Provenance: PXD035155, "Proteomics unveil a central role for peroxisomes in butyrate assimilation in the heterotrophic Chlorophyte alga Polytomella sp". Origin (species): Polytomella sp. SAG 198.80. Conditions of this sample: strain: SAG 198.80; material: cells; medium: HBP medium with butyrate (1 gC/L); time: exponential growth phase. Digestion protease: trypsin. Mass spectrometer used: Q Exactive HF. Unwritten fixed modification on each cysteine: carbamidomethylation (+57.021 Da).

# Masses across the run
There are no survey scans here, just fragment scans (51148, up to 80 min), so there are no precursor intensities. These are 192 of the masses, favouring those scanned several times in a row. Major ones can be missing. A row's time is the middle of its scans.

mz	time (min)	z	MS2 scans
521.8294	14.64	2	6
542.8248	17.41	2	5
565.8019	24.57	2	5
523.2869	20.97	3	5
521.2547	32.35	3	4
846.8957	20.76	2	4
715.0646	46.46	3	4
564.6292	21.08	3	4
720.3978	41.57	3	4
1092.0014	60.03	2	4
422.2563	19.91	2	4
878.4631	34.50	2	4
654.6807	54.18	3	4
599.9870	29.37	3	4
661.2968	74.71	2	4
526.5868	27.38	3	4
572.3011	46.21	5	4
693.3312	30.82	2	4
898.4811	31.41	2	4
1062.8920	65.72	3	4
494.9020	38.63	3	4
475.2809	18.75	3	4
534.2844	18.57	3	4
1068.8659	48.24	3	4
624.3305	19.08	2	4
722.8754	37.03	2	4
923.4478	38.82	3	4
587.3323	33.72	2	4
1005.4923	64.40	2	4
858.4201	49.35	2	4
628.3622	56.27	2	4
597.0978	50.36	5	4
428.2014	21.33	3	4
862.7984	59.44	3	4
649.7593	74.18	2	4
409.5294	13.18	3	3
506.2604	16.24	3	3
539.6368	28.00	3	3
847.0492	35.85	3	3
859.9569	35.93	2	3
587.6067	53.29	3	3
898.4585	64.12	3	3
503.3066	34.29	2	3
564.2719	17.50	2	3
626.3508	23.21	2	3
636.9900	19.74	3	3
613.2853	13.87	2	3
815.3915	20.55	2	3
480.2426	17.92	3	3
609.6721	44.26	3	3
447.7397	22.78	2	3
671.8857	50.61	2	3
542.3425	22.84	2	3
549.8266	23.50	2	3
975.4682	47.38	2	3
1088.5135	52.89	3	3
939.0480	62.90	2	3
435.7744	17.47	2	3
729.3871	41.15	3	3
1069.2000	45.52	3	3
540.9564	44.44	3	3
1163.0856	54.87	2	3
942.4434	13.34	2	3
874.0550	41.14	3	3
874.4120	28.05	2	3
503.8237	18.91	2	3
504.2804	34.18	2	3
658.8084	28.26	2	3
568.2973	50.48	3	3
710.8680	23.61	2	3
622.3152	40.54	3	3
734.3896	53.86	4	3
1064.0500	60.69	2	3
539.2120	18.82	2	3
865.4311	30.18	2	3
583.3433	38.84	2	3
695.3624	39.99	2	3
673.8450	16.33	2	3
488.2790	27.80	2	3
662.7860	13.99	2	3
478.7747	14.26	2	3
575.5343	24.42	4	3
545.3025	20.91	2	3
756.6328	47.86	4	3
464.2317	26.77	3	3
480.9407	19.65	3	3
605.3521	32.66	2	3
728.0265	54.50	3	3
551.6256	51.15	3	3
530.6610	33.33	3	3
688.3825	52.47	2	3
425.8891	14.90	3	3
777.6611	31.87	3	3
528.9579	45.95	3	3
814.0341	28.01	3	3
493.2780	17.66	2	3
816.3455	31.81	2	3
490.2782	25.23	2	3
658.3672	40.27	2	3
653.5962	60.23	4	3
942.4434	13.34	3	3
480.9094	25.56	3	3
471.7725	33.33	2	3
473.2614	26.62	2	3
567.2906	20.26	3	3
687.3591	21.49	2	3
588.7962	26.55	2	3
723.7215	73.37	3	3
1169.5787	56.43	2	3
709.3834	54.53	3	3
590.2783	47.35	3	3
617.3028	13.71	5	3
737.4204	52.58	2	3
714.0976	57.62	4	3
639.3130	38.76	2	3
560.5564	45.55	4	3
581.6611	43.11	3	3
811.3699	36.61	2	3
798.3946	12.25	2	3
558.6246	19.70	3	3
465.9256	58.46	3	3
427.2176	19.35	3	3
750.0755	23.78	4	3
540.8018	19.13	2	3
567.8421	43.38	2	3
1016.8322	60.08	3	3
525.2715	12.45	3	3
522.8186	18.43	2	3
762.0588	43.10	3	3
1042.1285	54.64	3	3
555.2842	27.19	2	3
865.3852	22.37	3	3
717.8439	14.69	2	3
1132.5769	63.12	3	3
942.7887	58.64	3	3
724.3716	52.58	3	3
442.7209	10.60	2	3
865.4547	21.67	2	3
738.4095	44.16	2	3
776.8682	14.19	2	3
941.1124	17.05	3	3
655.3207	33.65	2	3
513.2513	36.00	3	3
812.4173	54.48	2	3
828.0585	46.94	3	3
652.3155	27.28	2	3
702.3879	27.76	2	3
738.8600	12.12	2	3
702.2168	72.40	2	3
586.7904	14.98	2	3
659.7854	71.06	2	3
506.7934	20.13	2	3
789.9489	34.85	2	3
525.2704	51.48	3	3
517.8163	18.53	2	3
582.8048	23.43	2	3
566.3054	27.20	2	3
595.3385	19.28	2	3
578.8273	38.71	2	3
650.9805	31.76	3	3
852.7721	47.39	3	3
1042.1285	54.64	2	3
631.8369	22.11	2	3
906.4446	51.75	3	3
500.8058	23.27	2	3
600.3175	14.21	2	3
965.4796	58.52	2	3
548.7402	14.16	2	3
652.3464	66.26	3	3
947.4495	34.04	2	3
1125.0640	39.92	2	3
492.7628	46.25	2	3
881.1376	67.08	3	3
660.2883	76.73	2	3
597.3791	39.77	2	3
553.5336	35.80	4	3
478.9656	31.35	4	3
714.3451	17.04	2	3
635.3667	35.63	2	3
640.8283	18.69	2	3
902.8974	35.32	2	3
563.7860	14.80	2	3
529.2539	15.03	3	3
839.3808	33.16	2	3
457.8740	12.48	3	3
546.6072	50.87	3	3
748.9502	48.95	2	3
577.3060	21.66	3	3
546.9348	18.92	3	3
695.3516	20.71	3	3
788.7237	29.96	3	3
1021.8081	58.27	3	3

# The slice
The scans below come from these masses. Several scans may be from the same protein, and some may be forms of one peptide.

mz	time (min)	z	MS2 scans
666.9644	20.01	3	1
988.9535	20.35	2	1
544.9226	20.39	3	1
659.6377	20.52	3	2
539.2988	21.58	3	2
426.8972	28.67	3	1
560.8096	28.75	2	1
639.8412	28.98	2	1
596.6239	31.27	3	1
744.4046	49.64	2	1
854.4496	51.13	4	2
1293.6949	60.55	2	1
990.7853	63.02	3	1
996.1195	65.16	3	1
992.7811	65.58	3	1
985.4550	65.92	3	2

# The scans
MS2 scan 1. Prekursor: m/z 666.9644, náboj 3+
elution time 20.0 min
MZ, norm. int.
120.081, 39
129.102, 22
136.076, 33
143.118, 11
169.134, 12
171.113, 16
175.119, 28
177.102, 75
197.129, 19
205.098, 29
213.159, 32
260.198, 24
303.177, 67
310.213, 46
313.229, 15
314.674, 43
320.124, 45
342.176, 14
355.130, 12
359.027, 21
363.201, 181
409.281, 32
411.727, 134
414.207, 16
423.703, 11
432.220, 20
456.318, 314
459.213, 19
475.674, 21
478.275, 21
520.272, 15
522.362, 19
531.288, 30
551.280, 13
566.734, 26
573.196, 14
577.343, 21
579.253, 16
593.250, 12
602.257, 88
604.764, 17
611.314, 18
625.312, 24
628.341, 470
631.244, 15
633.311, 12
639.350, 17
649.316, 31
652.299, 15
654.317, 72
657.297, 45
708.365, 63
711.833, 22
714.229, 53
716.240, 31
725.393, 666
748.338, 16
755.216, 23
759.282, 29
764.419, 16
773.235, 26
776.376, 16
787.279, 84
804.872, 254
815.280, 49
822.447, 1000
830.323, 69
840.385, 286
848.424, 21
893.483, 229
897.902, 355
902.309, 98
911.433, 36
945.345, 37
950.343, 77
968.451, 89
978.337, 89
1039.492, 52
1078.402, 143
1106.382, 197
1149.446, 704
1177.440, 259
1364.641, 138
Shortlist:
1. GFDAGEDTYQAPPPVEQR plus a sodium ion in place of a proton (+21.982 Da), site not determined (0.90)
Protein: Aconitate hydratase (PPAR00522_LOCUS18565, A0A7S0YT76, Polytomella parva)
Annotation: 120.081 is F immonium | 136.076 is Y immonium | 169.134 is internal PV-CO | 175.119 is y1 | 177.102 is a2 | 197.129 is internal PV | 205.098 is b2 | 303.177 is y2 | 314.674 is y5^2 | 320.124 is b3 | 363.201 is y6^2 | 411.727 is y7^2 | 414.207 is y3-H2O | 432.220 is y3 | 531.288 is y4 | 551.280 is internal PPVEQ | 611.314 is y5-NH3 | 628.341 is y5 | 708.365 is y6-NH3 | 711.833 is y12^2 | 714.229 is b7 | 725.393 is y6 | 804.872 is y14^2 | 815.280 is b8 | 822.447 is y7 | 840.385 is y15^2 | 893.483 is y8 | 897.902 is y16^2 | 978.337 is b9 | 1149.446 is a11 | 1177.440 is b11

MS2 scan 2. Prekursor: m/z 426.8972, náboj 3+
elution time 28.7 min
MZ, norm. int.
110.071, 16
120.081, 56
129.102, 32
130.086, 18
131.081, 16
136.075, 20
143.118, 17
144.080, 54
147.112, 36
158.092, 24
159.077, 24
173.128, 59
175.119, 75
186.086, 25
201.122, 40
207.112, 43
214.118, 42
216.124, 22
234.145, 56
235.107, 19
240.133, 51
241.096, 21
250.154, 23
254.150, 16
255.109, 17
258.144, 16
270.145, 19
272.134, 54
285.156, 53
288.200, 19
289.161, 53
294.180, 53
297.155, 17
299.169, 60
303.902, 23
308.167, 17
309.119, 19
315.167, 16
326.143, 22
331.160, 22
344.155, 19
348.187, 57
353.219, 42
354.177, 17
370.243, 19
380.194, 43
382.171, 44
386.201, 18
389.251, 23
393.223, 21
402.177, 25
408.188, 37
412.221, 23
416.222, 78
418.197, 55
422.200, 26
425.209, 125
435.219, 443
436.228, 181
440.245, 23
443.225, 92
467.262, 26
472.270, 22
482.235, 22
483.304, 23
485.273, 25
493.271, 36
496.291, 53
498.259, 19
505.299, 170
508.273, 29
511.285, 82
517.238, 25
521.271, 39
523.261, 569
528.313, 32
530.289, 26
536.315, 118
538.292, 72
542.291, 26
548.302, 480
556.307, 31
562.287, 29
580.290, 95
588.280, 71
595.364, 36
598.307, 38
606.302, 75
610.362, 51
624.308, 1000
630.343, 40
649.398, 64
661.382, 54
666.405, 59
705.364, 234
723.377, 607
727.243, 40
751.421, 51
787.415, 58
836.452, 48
Shortlist:
1. GTVNAIVTSFNR (0.99)
Protein: Aconitate hydratase (PPAR00522_LOCUS18565, A0A7S0YT76, Polytomella parva)
Annotation: 120.081 is F immonium | 131.081 is a2 | 158.092 is y1-NH3 | 159.077 is b2 | 173.128 is internal TV-CO | 175.119 is y1 | 186.086 is internal NA | 201.122 is internal TV | 207.112 is internal SF-CO | 214.118 is internal VN | 235.107 is internal SF | 240.133 is b3-H2O | 258.144 is b3 | 272.134 is y2-NH3 | 285.156 is internal VNA | 289.161 is y2 | 297.155 is internal TVN-H2O | 299.169 is internal NAI | 315.167 is internal TVN | 354.177 is b4-H2O | 386.201 is internal TVNA | 425.209 is b5-H2O | 435.219 is internal VTSF | 436.228 is y3 | 443.225 is b5 | 523.261 is y4 | 528.313 is a6 | 538.292 is b6-H2O | 556.307 is b6 | 606.302 is y5-H2O | 624.308 is y5 | 705.364 is y6-H2O | 723.377 is y6 | 836.452 is y7

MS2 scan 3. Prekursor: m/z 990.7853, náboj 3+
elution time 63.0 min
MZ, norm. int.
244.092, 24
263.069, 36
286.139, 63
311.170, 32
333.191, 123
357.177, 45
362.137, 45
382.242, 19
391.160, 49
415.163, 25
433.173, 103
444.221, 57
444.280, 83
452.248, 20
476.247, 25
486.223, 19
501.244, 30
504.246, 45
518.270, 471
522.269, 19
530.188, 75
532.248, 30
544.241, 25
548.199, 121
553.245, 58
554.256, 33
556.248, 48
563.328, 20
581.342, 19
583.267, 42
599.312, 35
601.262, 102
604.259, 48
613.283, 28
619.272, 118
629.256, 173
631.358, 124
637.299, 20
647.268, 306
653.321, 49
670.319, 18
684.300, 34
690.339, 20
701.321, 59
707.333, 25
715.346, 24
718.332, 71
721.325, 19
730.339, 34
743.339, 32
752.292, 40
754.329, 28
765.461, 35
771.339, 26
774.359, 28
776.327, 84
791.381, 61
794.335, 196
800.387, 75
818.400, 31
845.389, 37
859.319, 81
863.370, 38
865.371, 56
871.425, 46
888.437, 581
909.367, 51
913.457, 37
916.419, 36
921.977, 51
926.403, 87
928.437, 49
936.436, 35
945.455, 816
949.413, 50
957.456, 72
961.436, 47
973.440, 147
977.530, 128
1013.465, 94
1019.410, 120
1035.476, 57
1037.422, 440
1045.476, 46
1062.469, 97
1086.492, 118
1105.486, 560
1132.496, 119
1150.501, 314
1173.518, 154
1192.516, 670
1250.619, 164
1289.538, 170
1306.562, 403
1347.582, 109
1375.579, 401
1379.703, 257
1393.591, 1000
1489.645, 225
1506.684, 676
Shortlist:
1. DGIM[+15.9949]DVFDQIGGTVLSNSCGPCIGQWK (0.99)
Protein: Aconitate hydratase (PPAR00522_LOCUS18565, A0A7S0YT76, Polytomella parva)
Annotation: 244.092 is internal DQ | 263.069 is internal M[+15.9949]D | 286.139 is b3 | 333.191 is y2 | 357.177 is internal DQI | 362.137 is internal M[+15.9949]DV | 391.160 is internal FDQ | 415.163 is b4-H2O | 433.173 is b4 | 444.221 is y3-NH3 | 501.244 is y4-NH3 | 504.246 is internal FDQI | 518.270 is y4 | 530.188 is b5-H2O | 548.199 is b5 | 553.245 is y9^2 | 583.267 is b6-CH4SO | 619.272 is a6 | 629.256 is b6-H2O | 631.358 is y5 | 647.268 is b6 | 730.339 is b7-CH4SO | 774.359 is y6-NH3 | 776.327 is b7-H2O | 791.381 is y6 | 794.335 is b7 | 845.389 is y15-NH3^2 | 888.437 is y7 | 909.367 is b8 | 928.437 is y8-NH3 | 945.455 is y8 | 1019.410 is b9-H2O | 1037.422 is b9 | 1105.486 is y9 | 1132.496 is b10-H2O | 1150.501 is b10 | 1192.516 is y10 | 1289.538 is y11-NH3 | 1306.562 is y11 | 1347.582 is b13-H2O | 1375.579 is y12-H2O | 1393.591 is y12 | 1489.645 is y13-NH3 | 1506.684 is y13

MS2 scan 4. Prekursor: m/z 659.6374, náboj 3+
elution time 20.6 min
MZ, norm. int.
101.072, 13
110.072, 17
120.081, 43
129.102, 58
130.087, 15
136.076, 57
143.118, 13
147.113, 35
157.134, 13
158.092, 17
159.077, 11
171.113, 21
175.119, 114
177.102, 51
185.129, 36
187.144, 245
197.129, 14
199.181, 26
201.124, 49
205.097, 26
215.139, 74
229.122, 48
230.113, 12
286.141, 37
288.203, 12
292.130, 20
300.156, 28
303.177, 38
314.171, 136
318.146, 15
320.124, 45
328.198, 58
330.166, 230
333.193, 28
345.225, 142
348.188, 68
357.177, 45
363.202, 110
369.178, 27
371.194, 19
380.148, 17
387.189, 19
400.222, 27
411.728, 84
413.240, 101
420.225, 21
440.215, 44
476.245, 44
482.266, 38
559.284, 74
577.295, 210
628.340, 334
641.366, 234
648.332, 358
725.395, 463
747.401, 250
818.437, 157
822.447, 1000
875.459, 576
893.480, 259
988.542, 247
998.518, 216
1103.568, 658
Against scan 1, the neutral mass is about 21.98 Da lighter. Shared peaks include scan 1's y1, y2, y5, y6, y6^2, y7, y7^2 and y8.
Shortlist:
1. GFDAGEDTYQAPPPVEQR (0.90)
Protein: Aconitate hydratase (PPAR00522_LOCUS18565, A0A7S0YT76, Polytomella parva)
Annotation: 101.072 is Q immonium | 120.081 is F immonium | 136.076 is Y immonium | 158.092 is y1-NH3 | 175.119 is y1 | 177.102 is a2 | 197.129 is internal PV | 205.097 is b2 | 292.130 is a3 | 303.177 is y2 | 320.124 is b3 | 357.177 is internal VEQ | 363.202 is y6^2 | 380.148 is internal DTY | 411.728 is y7^2 | 628.340 is y5 | 648.332 is internal PPPVEQ | 725.395 is y6 | 822.447 is y7 | 893.480 is y8

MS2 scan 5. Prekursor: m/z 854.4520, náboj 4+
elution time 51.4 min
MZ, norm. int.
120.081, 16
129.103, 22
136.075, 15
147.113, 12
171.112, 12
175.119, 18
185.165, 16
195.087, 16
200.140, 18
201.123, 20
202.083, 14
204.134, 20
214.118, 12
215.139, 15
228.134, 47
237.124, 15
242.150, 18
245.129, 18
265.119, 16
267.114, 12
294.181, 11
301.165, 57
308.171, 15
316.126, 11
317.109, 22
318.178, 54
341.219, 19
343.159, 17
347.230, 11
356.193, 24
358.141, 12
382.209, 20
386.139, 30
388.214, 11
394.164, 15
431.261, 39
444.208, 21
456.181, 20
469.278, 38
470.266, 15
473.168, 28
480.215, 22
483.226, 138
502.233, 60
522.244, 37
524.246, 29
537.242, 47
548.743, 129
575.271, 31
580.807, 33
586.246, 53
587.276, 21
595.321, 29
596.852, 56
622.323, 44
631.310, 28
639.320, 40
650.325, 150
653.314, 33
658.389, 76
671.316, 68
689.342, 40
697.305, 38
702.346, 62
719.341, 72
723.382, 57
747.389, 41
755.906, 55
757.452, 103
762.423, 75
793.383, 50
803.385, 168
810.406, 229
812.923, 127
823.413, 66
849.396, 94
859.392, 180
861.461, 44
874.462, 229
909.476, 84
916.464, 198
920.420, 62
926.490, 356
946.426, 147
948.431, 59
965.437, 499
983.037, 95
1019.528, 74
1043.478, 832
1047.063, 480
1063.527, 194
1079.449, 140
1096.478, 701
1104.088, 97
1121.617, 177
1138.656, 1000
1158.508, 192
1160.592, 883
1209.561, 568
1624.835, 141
Shortlist:
1. GHLDNISNNMLIGAINIDNEKPNAVVNLLNGK (0.99)
Protein: Aconitate hydratase (PPAR00522_LOCUS18565, A0A7S0YT76, Polytomella parva)
Annotation: 129.103 is y1-H2O | 147.113 is y1 | 171.112 is internal IG | 195.087 is b2 | 200.140 is internal NI-CO | 201.123 is internal IS | 202.083 is internal SN | 204.134 is y2 | 214.118 is internal VN | 228.134 is internal NI | 242.150 is internal IGA | 308.171 is b3 | 316.126 is internal SNN | 318.178 is y3 | 341.219 is internal INI | 343.159 is internal LDN | 356.193 is internal GAIN | 382.209 is internal PNAV | 431.261 is y4 | 483.226 is b9^2 | 537.242 is b5 | 548.743 is b10^2 | 595.321 is internal PNAVVN | 650.325 is b6 | 653.314 is b12-NH3^2 | 658.389 is y6 | 719.341 is b7-H2O | 757.452 is y7 | 812.923 is y15^2 | 926.490 is y17^2 | 948.431 is b9-NH3 | 965.437 is b9 | 983.037 is y18^2 | 1047.063 is y20^2 | 1079.449 is b10-NH3 | 1096.478 is b10 | 1121.617 is y11-NH3 | 1138.656 is y11 | 1209.561 is b11 | 1624.835 is y15

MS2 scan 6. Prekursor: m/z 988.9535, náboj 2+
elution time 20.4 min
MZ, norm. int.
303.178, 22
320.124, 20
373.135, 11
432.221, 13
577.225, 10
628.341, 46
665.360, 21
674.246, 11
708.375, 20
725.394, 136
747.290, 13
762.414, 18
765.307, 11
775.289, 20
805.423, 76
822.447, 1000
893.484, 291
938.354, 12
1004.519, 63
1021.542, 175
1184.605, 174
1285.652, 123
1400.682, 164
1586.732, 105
Same neutral mass as scan 4, in a different charge state and at about the same time. The peaks in common include that scan's b3, y2, y5, y6, y7 and y8.
Shortlist:
1. GFDAGEDTYQAPPPVEQR (0.99)
Protein: Aconitate hydratase (PPAR00522_LOCUS18565, A0A7S0YT76, Polytomella parva)
Annotation: 303.178 is y2 | 320.124 is b3 | 373.135 is internal DAGE | 432.221 is y3 | 577.225 is b6 | 628.341 is y5 | 674.246 is b7-H2O | 725.394 is y6 | 775.289 is b8-H2O | 805.423 is y7-NH3 | 822.447 is y7 | 893.484 is y8 | 938.354 is b9-H2O | 1004.519 is y9-NH3 | 1021.542 is y9 | 1184.605 is y10 | 1285.652 is y11 | 1400.682 is y12 | 1586.732 is y14

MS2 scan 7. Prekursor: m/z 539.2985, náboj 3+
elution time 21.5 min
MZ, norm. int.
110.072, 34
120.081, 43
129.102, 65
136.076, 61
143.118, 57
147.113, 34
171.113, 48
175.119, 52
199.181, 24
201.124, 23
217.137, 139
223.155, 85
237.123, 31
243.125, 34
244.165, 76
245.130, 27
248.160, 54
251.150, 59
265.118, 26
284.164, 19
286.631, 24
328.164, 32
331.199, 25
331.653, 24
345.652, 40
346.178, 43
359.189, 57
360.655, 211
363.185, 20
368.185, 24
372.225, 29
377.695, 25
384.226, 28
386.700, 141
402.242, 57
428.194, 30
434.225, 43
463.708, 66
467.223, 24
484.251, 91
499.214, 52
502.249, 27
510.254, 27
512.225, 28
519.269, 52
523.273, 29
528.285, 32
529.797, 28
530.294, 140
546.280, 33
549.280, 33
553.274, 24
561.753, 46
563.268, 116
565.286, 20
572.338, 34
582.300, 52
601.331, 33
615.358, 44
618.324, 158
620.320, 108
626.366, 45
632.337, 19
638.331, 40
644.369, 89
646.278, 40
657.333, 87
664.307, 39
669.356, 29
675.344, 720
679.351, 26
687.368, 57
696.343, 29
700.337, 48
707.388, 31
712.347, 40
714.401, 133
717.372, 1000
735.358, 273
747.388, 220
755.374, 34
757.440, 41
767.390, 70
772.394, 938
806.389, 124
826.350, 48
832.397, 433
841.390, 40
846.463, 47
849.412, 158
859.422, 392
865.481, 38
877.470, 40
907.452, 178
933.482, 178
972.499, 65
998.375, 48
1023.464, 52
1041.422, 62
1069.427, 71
Shortlist:
1. AKVPFTISPGSEQVR (0.98)
Protein: Aconitate hydratase (PPAR00522_LOCUS18565, A0A7S0YT76, Polytomella parva)
Annotation: 120.081 is F immonium | 175.119 is y1 | 328.164 is internal PFT-H2O | 346.178 is internal PFT | 377.695 is y7-H2O^2 | 386.700 is y7^2 | 402.242 is y3 | 499.214 is internal PGSEQ | 528.285 is y10-H2O^2 | 618.324 is y5 | 626.366 is b6-H2O | 644.369 is b6 | 657.333 is y6-H2O | 675.344 is y6 | 755.374 is y7-NH3 | 772.394 is y7 | 859.422 is y8 | 972.499 is y9

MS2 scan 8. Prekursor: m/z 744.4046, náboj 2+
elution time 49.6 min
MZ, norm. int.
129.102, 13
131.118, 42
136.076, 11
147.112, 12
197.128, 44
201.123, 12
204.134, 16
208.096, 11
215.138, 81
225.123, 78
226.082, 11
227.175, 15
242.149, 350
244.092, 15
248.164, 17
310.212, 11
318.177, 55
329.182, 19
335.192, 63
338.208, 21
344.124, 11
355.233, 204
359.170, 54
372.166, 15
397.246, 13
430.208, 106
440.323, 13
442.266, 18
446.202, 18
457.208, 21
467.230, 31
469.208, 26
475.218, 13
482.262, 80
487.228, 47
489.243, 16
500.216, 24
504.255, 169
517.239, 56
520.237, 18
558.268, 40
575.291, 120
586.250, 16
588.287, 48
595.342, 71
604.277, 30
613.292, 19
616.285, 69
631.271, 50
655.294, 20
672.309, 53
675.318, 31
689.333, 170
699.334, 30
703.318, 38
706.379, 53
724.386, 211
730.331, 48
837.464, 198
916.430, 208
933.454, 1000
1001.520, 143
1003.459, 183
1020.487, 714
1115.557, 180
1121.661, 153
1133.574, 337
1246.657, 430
Shortlist:
1. LQLLSPFNAWNGK (0.99)
Protein: Aconitate hydratase (PPAR00522_LOCUS18565, A0A7S0YT76, Polytomella parva)
Annotation: 129.102 is y1-H2O | 147.112 is y1 | 201.123 is internal LS | 204.134 is y2 | 225.123 is b2-NH3 | 227.175 is internal LL | 242.149 is b2 | 318.177 is y3 | 338.208 is b3-NH3 | 355.233 is b3 | 359.170 is internal PFN | 372.166 is internal NAW | 430.208 is internal PFNA | 442.266 is internal QLLS | 446.202 is internal SPFN | 467.230 is y8^2 | 487.228 is y4-NH3 | 504.255 is y4 | 558.268 is y5-NH3 | 575.291 is y5 | 616.285 is internal PFNAW | 672.309 is y6-NH3 | 689.333 is y6 | 730.331 is internal PFNAWN | 916.430 is y8-NH3 | 933.454 is y8 | 1003.459 is y9-NH3 | 1020.487 is y9 | 1115.557 is y10-H2O | 1133.574 is y10 | 1246.657 is y11

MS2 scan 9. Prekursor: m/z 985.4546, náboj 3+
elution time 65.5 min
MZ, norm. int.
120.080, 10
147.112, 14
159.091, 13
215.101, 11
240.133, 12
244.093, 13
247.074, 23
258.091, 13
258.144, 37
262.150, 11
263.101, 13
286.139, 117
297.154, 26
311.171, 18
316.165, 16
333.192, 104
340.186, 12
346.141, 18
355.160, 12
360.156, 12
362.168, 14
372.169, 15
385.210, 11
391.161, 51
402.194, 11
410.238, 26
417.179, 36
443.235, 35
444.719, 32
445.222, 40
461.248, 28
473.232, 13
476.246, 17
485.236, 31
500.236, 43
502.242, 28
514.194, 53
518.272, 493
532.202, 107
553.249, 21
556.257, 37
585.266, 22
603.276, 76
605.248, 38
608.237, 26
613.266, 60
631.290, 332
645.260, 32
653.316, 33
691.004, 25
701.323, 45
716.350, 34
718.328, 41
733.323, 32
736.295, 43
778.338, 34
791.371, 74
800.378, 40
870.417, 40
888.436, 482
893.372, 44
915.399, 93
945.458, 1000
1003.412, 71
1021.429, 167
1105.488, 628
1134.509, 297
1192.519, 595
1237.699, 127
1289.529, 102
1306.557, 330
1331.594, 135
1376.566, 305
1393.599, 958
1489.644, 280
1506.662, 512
Against scan 3, this peptide measures about 15.99 Da lighter. Shared peaks include that scan's y7, y8, y9, y9^2, y10, y11, y12 and y13. Shifted by that mass: that scan's b4 to 417.179, b5 to 532.202, b7 to 778.338, b8 to 893.372, b9 to 1021.429.
Shortlist:
1. DGIMDVFDQIGGTVLSNSCGPCIGQWK (0.99)
Protein: Aconitate hydratase (PPAR00522_LOCUS18565, A0A7S0YT76, Polytomella parva)
Annotation: 120.080 is F immonium | 147.112 is y1 | 159.091 is W immonium | 215.101 is internal DV | 244.093 is internal DQ | 247.074 is internal MD | 258.091 is internal PC | 258.144 is a3 | 263.101 is internal FD | 286.139 is b3 | 316.165 is y2-NH3 | 333.192 is y2 | 346.141 is internal MDV | 360.156 is internal IMD | 362.168 is internal DVF | 391.161 is internal FDQ | 402.194 is internal LSNS | 417.179 is b4 | 444.719 is y7^2 | 461.248 is y3 | 473.232 is y8^2 | 514.194 is b5-H2O | 518.272 is y4 | 532.202 is b5 | 553.249 is y9^2 | 613.266 is b6-H2O | 778.338 is b7 | 888.436 is y7 | 893.372 is b8 | 945.458 is y8 | 1003.412 is b9-H2O | 1021.429 is b9 | 1105.488 is y9 | 1134.509 is b10 | 1192.519 is y10 | 1289.529 is y11-NH3 | 1306.557 is y11 | 1331.594 is b13-H2O | 1376.566 is y12-NH3 | 1393.599 is y12 | 1489.644 is y13-NH3 | 1506.662 is y13

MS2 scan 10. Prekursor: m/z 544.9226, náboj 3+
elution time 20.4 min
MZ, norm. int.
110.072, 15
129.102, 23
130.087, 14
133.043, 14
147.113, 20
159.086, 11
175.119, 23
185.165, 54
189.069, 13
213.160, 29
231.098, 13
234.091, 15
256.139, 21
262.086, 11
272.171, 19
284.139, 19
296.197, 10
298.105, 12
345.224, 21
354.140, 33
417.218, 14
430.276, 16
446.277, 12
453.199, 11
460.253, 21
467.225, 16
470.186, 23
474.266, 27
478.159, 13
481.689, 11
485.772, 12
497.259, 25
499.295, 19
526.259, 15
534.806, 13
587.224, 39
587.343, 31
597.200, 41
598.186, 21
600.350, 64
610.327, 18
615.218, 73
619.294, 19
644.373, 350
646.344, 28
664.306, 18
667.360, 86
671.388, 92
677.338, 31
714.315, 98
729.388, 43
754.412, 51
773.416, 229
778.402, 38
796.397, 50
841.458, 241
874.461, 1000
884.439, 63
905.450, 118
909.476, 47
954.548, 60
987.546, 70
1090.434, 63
Shortlist:
1. CTTDHISM[+15.9949]AGPWLK (0.99)
Protein: Aconitate hydratase (PPAR00522_LOCUS18565, A0A7S0YT76, Polytomella parva)
Annotation: 110.072 is H immonium | 129.102 is y1-H2O | 130.087 is y1-NH3 | 133.043 is a1 | 147.113 is y1 | 234.091 is a2 | 262.086 is b2 | 272.171 is y4^2 | 446.277 is y3 | 478.159 is b4 | 481.689 is b8^2 | 587.224 is a5 | 597.200 is b5-H2O | 600.350 is y5 | 615.218 is b5 | 671.388 is y6 | 677.338 is y12-H2O^2 | 841.458 is y8-CH4SO | 905.450 is y8 | 1090.434 is b10

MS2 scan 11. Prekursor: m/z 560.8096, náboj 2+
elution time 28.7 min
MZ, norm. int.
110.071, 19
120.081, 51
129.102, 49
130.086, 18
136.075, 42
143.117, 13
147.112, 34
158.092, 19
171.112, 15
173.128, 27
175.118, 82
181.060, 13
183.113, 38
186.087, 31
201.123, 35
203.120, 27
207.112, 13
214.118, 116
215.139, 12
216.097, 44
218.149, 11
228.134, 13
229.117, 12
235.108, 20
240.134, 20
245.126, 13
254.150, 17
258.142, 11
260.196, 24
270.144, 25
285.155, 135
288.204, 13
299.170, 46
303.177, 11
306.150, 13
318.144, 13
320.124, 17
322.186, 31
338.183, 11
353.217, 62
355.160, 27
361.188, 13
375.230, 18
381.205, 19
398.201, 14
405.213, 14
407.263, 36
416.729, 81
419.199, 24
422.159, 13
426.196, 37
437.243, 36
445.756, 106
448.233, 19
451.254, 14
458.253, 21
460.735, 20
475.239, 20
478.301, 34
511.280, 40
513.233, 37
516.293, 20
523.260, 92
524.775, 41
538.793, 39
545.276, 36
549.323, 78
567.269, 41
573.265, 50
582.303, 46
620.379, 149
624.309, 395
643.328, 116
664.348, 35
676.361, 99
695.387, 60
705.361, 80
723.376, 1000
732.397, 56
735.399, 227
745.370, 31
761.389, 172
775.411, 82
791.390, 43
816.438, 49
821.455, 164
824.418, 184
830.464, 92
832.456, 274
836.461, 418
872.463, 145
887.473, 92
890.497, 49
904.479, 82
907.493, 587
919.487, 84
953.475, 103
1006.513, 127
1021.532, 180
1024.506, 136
Compared with scan 2, the neutral mass is about 158.07 Da lighter. The peaks in common include that scan's y1, y4, y5, y6 and y7. Moved by the same mass: scan 2's b5 to 285.155 (b3 here).
Shortlist:
1. VNAIVTSFNR (0.99)
Protein: Aconitate hydratase (PPAR00522_LOCUS18565, A0A7S0YT76, Polytomella parva)
Annotation: 120.081 is F immonium | 158.092 is y1-NH3 | 173.128 is internal VT-CO | 175.118 is y1 | 183.113 is internal VT-H2O | 186.087 is internal NA | 201.123 is internal VT | 207.112 is internal SF-CO | 214.118 is b2 | 235.108 is internal SF | 285.155 is b3 | 299.170 is internal NAI | 419.199 is y3-NH3 | 511.280 is y9^2 | 523.260 is y4 | 624.309 is y5 | 705.361 is y6-H2O | 723.376 is y6 | 832.456 is b8 | 836.461 is y7 | 907.493 is y8 | 1021.532 is y9

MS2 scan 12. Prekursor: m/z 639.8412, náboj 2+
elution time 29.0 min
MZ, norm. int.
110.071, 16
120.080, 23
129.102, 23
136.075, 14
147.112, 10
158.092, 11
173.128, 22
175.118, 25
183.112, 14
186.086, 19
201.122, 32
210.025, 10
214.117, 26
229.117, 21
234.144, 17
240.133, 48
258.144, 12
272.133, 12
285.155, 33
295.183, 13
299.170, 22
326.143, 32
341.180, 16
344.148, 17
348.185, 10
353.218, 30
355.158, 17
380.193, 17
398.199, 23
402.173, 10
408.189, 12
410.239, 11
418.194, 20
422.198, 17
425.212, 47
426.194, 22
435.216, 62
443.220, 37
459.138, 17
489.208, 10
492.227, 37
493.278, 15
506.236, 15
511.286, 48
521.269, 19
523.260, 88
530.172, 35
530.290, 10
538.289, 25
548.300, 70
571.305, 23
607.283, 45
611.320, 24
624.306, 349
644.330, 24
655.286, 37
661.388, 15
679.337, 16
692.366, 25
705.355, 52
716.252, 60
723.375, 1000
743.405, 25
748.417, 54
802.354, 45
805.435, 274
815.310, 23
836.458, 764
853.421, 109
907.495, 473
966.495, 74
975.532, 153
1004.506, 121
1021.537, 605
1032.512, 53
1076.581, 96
Same neutral mass as scan 2, at another charge and at about the same time. The peaks in common include scan 2's b3, b5, y1, y4, y5, y6 and y7.
Shortlist:
1. GTVNAIVTSFNR (0.99)
Protein: Aconitate hydratase (PPAR00522_LOCUS18565, A0A7S0YT76, Polytomella parva)
Annotation: 120.080 is F immonium | 158.092 is y1-NH3 | 173.128 is internal TV-CO | 175.118 is y1 | 183.112 is internal TV-H2O | 186.086 is internal NA | 201.122 is internal TV | 214.117 is internal VN | 240.133 is b3-H2O | 258.144 is b3 | 272.133 is y2-NH3 | 285.155 is internal VNA | 299.170 is internal NAI | 355.158 is b4-NH3 | 425.212 is b5-H2O | 426.194 is b5-NH3 | 443.220 is b5 | 506.236 is y4-NH3 | 523.260 is y4 | 607.283 is y5-NH3 | 624.306 is y5 | 723.375 is y6 | 836.458 is y7 | 907.495 is y8 | 1004.506 is y9-NH3 | 1021.537 is y9

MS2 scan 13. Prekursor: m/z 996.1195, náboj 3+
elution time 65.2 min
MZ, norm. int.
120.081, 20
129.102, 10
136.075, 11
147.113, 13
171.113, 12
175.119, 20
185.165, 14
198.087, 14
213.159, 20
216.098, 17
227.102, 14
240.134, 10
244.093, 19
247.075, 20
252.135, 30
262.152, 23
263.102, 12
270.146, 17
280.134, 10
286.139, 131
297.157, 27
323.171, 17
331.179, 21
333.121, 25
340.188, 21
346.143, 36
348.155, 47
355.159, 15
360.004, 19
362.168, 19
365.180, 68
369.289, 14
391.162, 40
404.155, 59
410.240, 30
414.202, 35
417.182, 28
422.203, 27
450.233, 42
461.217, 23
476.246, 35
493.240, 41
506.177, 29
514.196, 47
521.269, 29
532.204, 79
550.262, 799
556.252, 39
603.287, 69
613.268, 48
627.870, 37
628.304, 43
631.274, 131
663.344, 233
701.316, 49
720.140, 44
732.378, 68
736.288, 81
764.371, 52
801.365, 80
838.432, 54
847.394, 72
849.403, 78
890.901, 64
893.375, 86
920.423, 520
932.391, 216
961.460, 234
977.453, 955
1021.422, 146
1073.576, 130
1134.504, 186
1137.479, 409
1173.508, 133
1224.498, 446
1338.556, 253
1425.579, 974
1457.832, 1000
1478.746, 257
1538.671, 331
Against scan 9, this peptide measures about 31.99 Da heavier. Recurring here: that scan's b3, b4, b5, b8, b9, b10 and y1. Moved by the same mass: scan 9's y2 to 365.180, y3 to 493.240, y4 to 550.262, y7 to 920.423, y8 to 977.453.
Shortlist:
1. DGIMDVFDQIGGTVLSNSCGPCIGQW[+31.9898]K (0.90)
Protein: Aconitate hydratase (PPAR00522_LOCUS18565, A0A7S0YT76, Polytomella parva)
Annotation: 120.081 is F immonium | 129.102 is y1-H2O | 147.113 is y1 | 171.113 is internal GI | 185.165 is internal VL-CO | 198.087 is internal GGT-H2O | 213.159 is internal VL | 216.098 is internal GGT | 244.093 is internal DQ | 247.075 is internal MD | 263.102 is internal FD | 286.139 is b3 | 346.143 is internal MDV | 348.155 is y2-NH3 | 362.168 is internal DVF | 365.180 is y2 | 391.162 is internal FDQ | 404.155 is internal GQW[+31.9898] | 417.182 is b4 | 493.240 is y3 | 514.196 is b5-H2O | 532.204 is b5 | 550.262 is y4 | 556.252 is internal PCIGQ | 613.268 is b6-H2O | 631.274 is b6 | 663.344 is y5 | 893.375 is b8 | 920.423 is y7 | 977.453 is y8 | 1021.422 is b9 | 1134.504 is b10 | 1137.479 is y9 | 1173.508 is b11-H2O | 1224.498 is y10 | 1338.556 is y11 | 1425.579 is y12 | 1538.671 is y13

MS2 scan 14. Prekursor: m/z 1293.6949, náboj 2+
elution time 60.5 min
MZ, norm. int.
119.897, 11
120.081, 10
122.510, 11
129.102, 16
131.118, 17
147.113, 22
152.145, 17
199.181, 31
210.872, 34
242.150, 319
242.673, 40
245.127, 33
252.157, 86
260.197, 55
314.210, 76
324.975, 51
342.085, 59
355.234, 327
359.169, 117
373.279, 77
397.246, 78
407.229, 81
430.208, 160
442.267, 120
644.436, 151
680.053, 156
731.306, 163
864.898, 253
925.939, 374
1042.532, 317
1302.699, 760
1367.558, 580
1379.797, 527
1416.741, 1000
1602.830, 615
Compared with scan 8, this peptide measures about 1098.58 Da heavier. Shared peaks include that scan's b2, b3 and y1. Moved by the same mass: scan 8's y3 to 1416.741 (y13 here), y4 to 1602.830 (y14 here).
Shortlist:
1. LQLLSPFNAWN[+0.9840]GKDIEDATVLIK (0.90)
Protein: Aconitate hydratase (PPAR00522_LOCUS18565, A0A7S0YT76, Polytomella parva)
Annotation: 120.081 is F immonium | 129.102 is y1-H2O | 147.113 is y1 | 242.150 is b2 | 260.197 is y2 | 314.210 is internal LLS | 355.234 is b3 | 359.169 is internal PFN | 373.279 is y3 | 430.208 is internal PFNA | 442.267 is internal QLLS | 644.436 is y6 | 1416.741 is y13 | 1602.830 is y14

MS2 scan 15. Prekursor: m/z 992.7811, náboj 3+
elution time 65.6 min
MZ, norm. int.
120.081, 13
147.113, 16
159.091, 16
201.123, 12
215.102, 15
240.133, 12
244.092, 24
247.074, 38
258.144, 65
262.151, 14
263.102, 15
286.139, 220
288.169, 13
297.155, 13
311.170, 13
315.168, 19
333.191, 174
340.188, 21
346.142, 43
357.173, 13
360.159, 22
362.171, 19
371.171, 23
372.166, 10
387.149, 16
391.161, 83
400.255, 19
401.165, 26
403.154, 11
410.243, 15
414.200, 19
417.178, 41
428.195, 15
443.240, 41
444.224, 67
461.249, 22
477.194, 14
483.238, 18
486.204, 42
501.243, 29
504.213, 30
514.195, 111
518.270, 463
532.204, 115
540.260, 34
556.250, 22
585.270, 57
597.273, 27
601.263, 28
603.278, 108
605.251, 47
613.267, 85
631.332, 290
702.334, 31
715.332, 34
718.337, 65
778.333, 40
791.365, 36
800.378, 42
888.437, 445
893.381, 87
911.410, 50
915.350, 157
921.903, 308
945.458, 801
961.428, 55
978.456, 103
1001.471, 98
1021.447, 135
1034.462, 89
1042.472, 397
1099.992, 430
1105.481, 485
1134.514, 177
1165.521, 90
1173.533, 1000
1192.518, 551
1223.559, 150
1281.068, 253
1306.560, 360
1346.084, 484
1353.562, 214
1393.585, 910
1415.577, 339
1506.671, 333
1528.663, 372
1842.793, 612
Shortlist: unassigned

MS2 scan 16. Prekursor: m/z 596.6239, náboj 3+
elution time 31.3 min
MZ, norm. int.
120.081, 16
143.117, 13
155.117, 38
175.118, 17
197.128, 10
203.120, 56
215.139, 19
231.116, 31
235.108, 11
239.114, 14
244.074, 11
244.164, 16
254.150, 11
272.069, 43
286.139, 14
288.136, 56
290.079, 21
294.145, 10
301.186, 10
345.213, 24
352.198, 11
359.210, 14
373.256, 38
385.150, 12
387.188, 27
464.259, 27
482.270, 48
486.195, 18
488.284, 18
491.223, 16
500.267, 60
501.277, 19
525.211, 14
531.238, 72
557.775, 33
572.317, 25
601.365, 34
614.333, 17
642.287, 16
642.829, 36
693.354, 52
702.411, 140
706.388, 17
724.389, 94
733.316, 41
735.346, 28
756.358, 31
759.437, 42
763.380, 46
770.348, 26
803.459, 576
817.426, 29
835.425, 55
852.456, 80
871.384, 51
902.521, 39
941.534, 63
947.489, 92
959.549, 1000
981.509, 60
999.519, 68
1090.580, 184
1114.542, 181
Shortlist: unknown
A peptide near this m/z would explain some peaks: VMGVTTLDVVR, 2+, precursor 595.33. Ions: 175.118 is y1 | 231.116 is b2 | 288.136 is b3 | 373.256 is y3 | 488.284 is y4 | 601.365 is y5 | 702.411 is y6 | 803.459 is y7 | 959.549 is y9

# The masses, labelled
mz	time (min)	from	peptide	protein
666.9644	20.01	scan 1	GFDAGEDTYQAPPPVEQR plus a sodium ion in place of a proton (+21.982 Da), site not determined	Aconitate hydratase (A0A7S0YT76)
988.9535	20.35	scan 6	GFDAGEDTYQAPPPVEQR	Aconitate hydratase (A0A7S0YT76)
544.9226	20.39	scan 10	CTTDHISM[+15.9949]AGPWLK	Aconitate hydratase (A0A7S0YT76)
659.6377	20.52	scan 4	GFDAGEDTYQAPPPVEQR	Aconitate hydratase (A0A7S0YT76)
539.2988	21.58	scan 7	AKVPFTISPGSEQVR	Aconitate hydratase (A0A7S0YT76)
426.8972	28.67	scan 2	GTVNAIVTSFNR	Aconitate hydratase (A0A7S0YT76)
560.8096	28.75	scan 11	VNAIVTSFNR	Aconitate hydratase (A0A7S0YT76)
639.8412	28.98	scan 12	GTVNAIVTSFNR	Aconitate hydratase (A0A7S0YT76)
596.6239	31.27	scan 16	unknown	-
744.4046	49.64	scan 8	LQLLSPFNAWNGK	Aconitate hydratase (A0A7S0YT76)
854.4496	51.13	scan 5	GHLDNISNNMLIGAINIDNEKPNAVVNLLNGK	Aconitate hydratase (A0A7S0YT76)
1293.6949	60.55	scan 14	LQLLSPFNAWN[+0.9840]GKDIEDATVLIK	Aconitate hydratase (A0A7S0YT76)
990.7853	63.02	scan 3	DGIM[+15.9949]DVFDQIGGTVLSNSCGPCIGQWK	Aconitate hydratase (A0A7S0YT76)
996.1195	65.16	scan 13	DGIMDVFDQIGGTVLSNSCGPCIGQW[+31.9898]K	Aconitate hydratase (A0A7S0YT76)
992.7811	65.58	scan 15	unknown	-
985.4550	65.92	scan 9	DGIMDVFDQIGGTVLSNSCGPCIGQWK	Aconitate hydratase (A0A7S0YT76)

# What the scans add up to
- Scans 1, 2, 3, 4, 5, 6, 7, 8, 9, 10, 11, 12, 13 and 14: 9 peptides of Aconitate hydratase (PPAR00522_LOCUS18565, A0A7S0YT76, Polytomella parva). These scans cover residues 56-70, 76-102, 109-120, 182-199, 213-235, 240-253 and 256-287 of its 433 residues.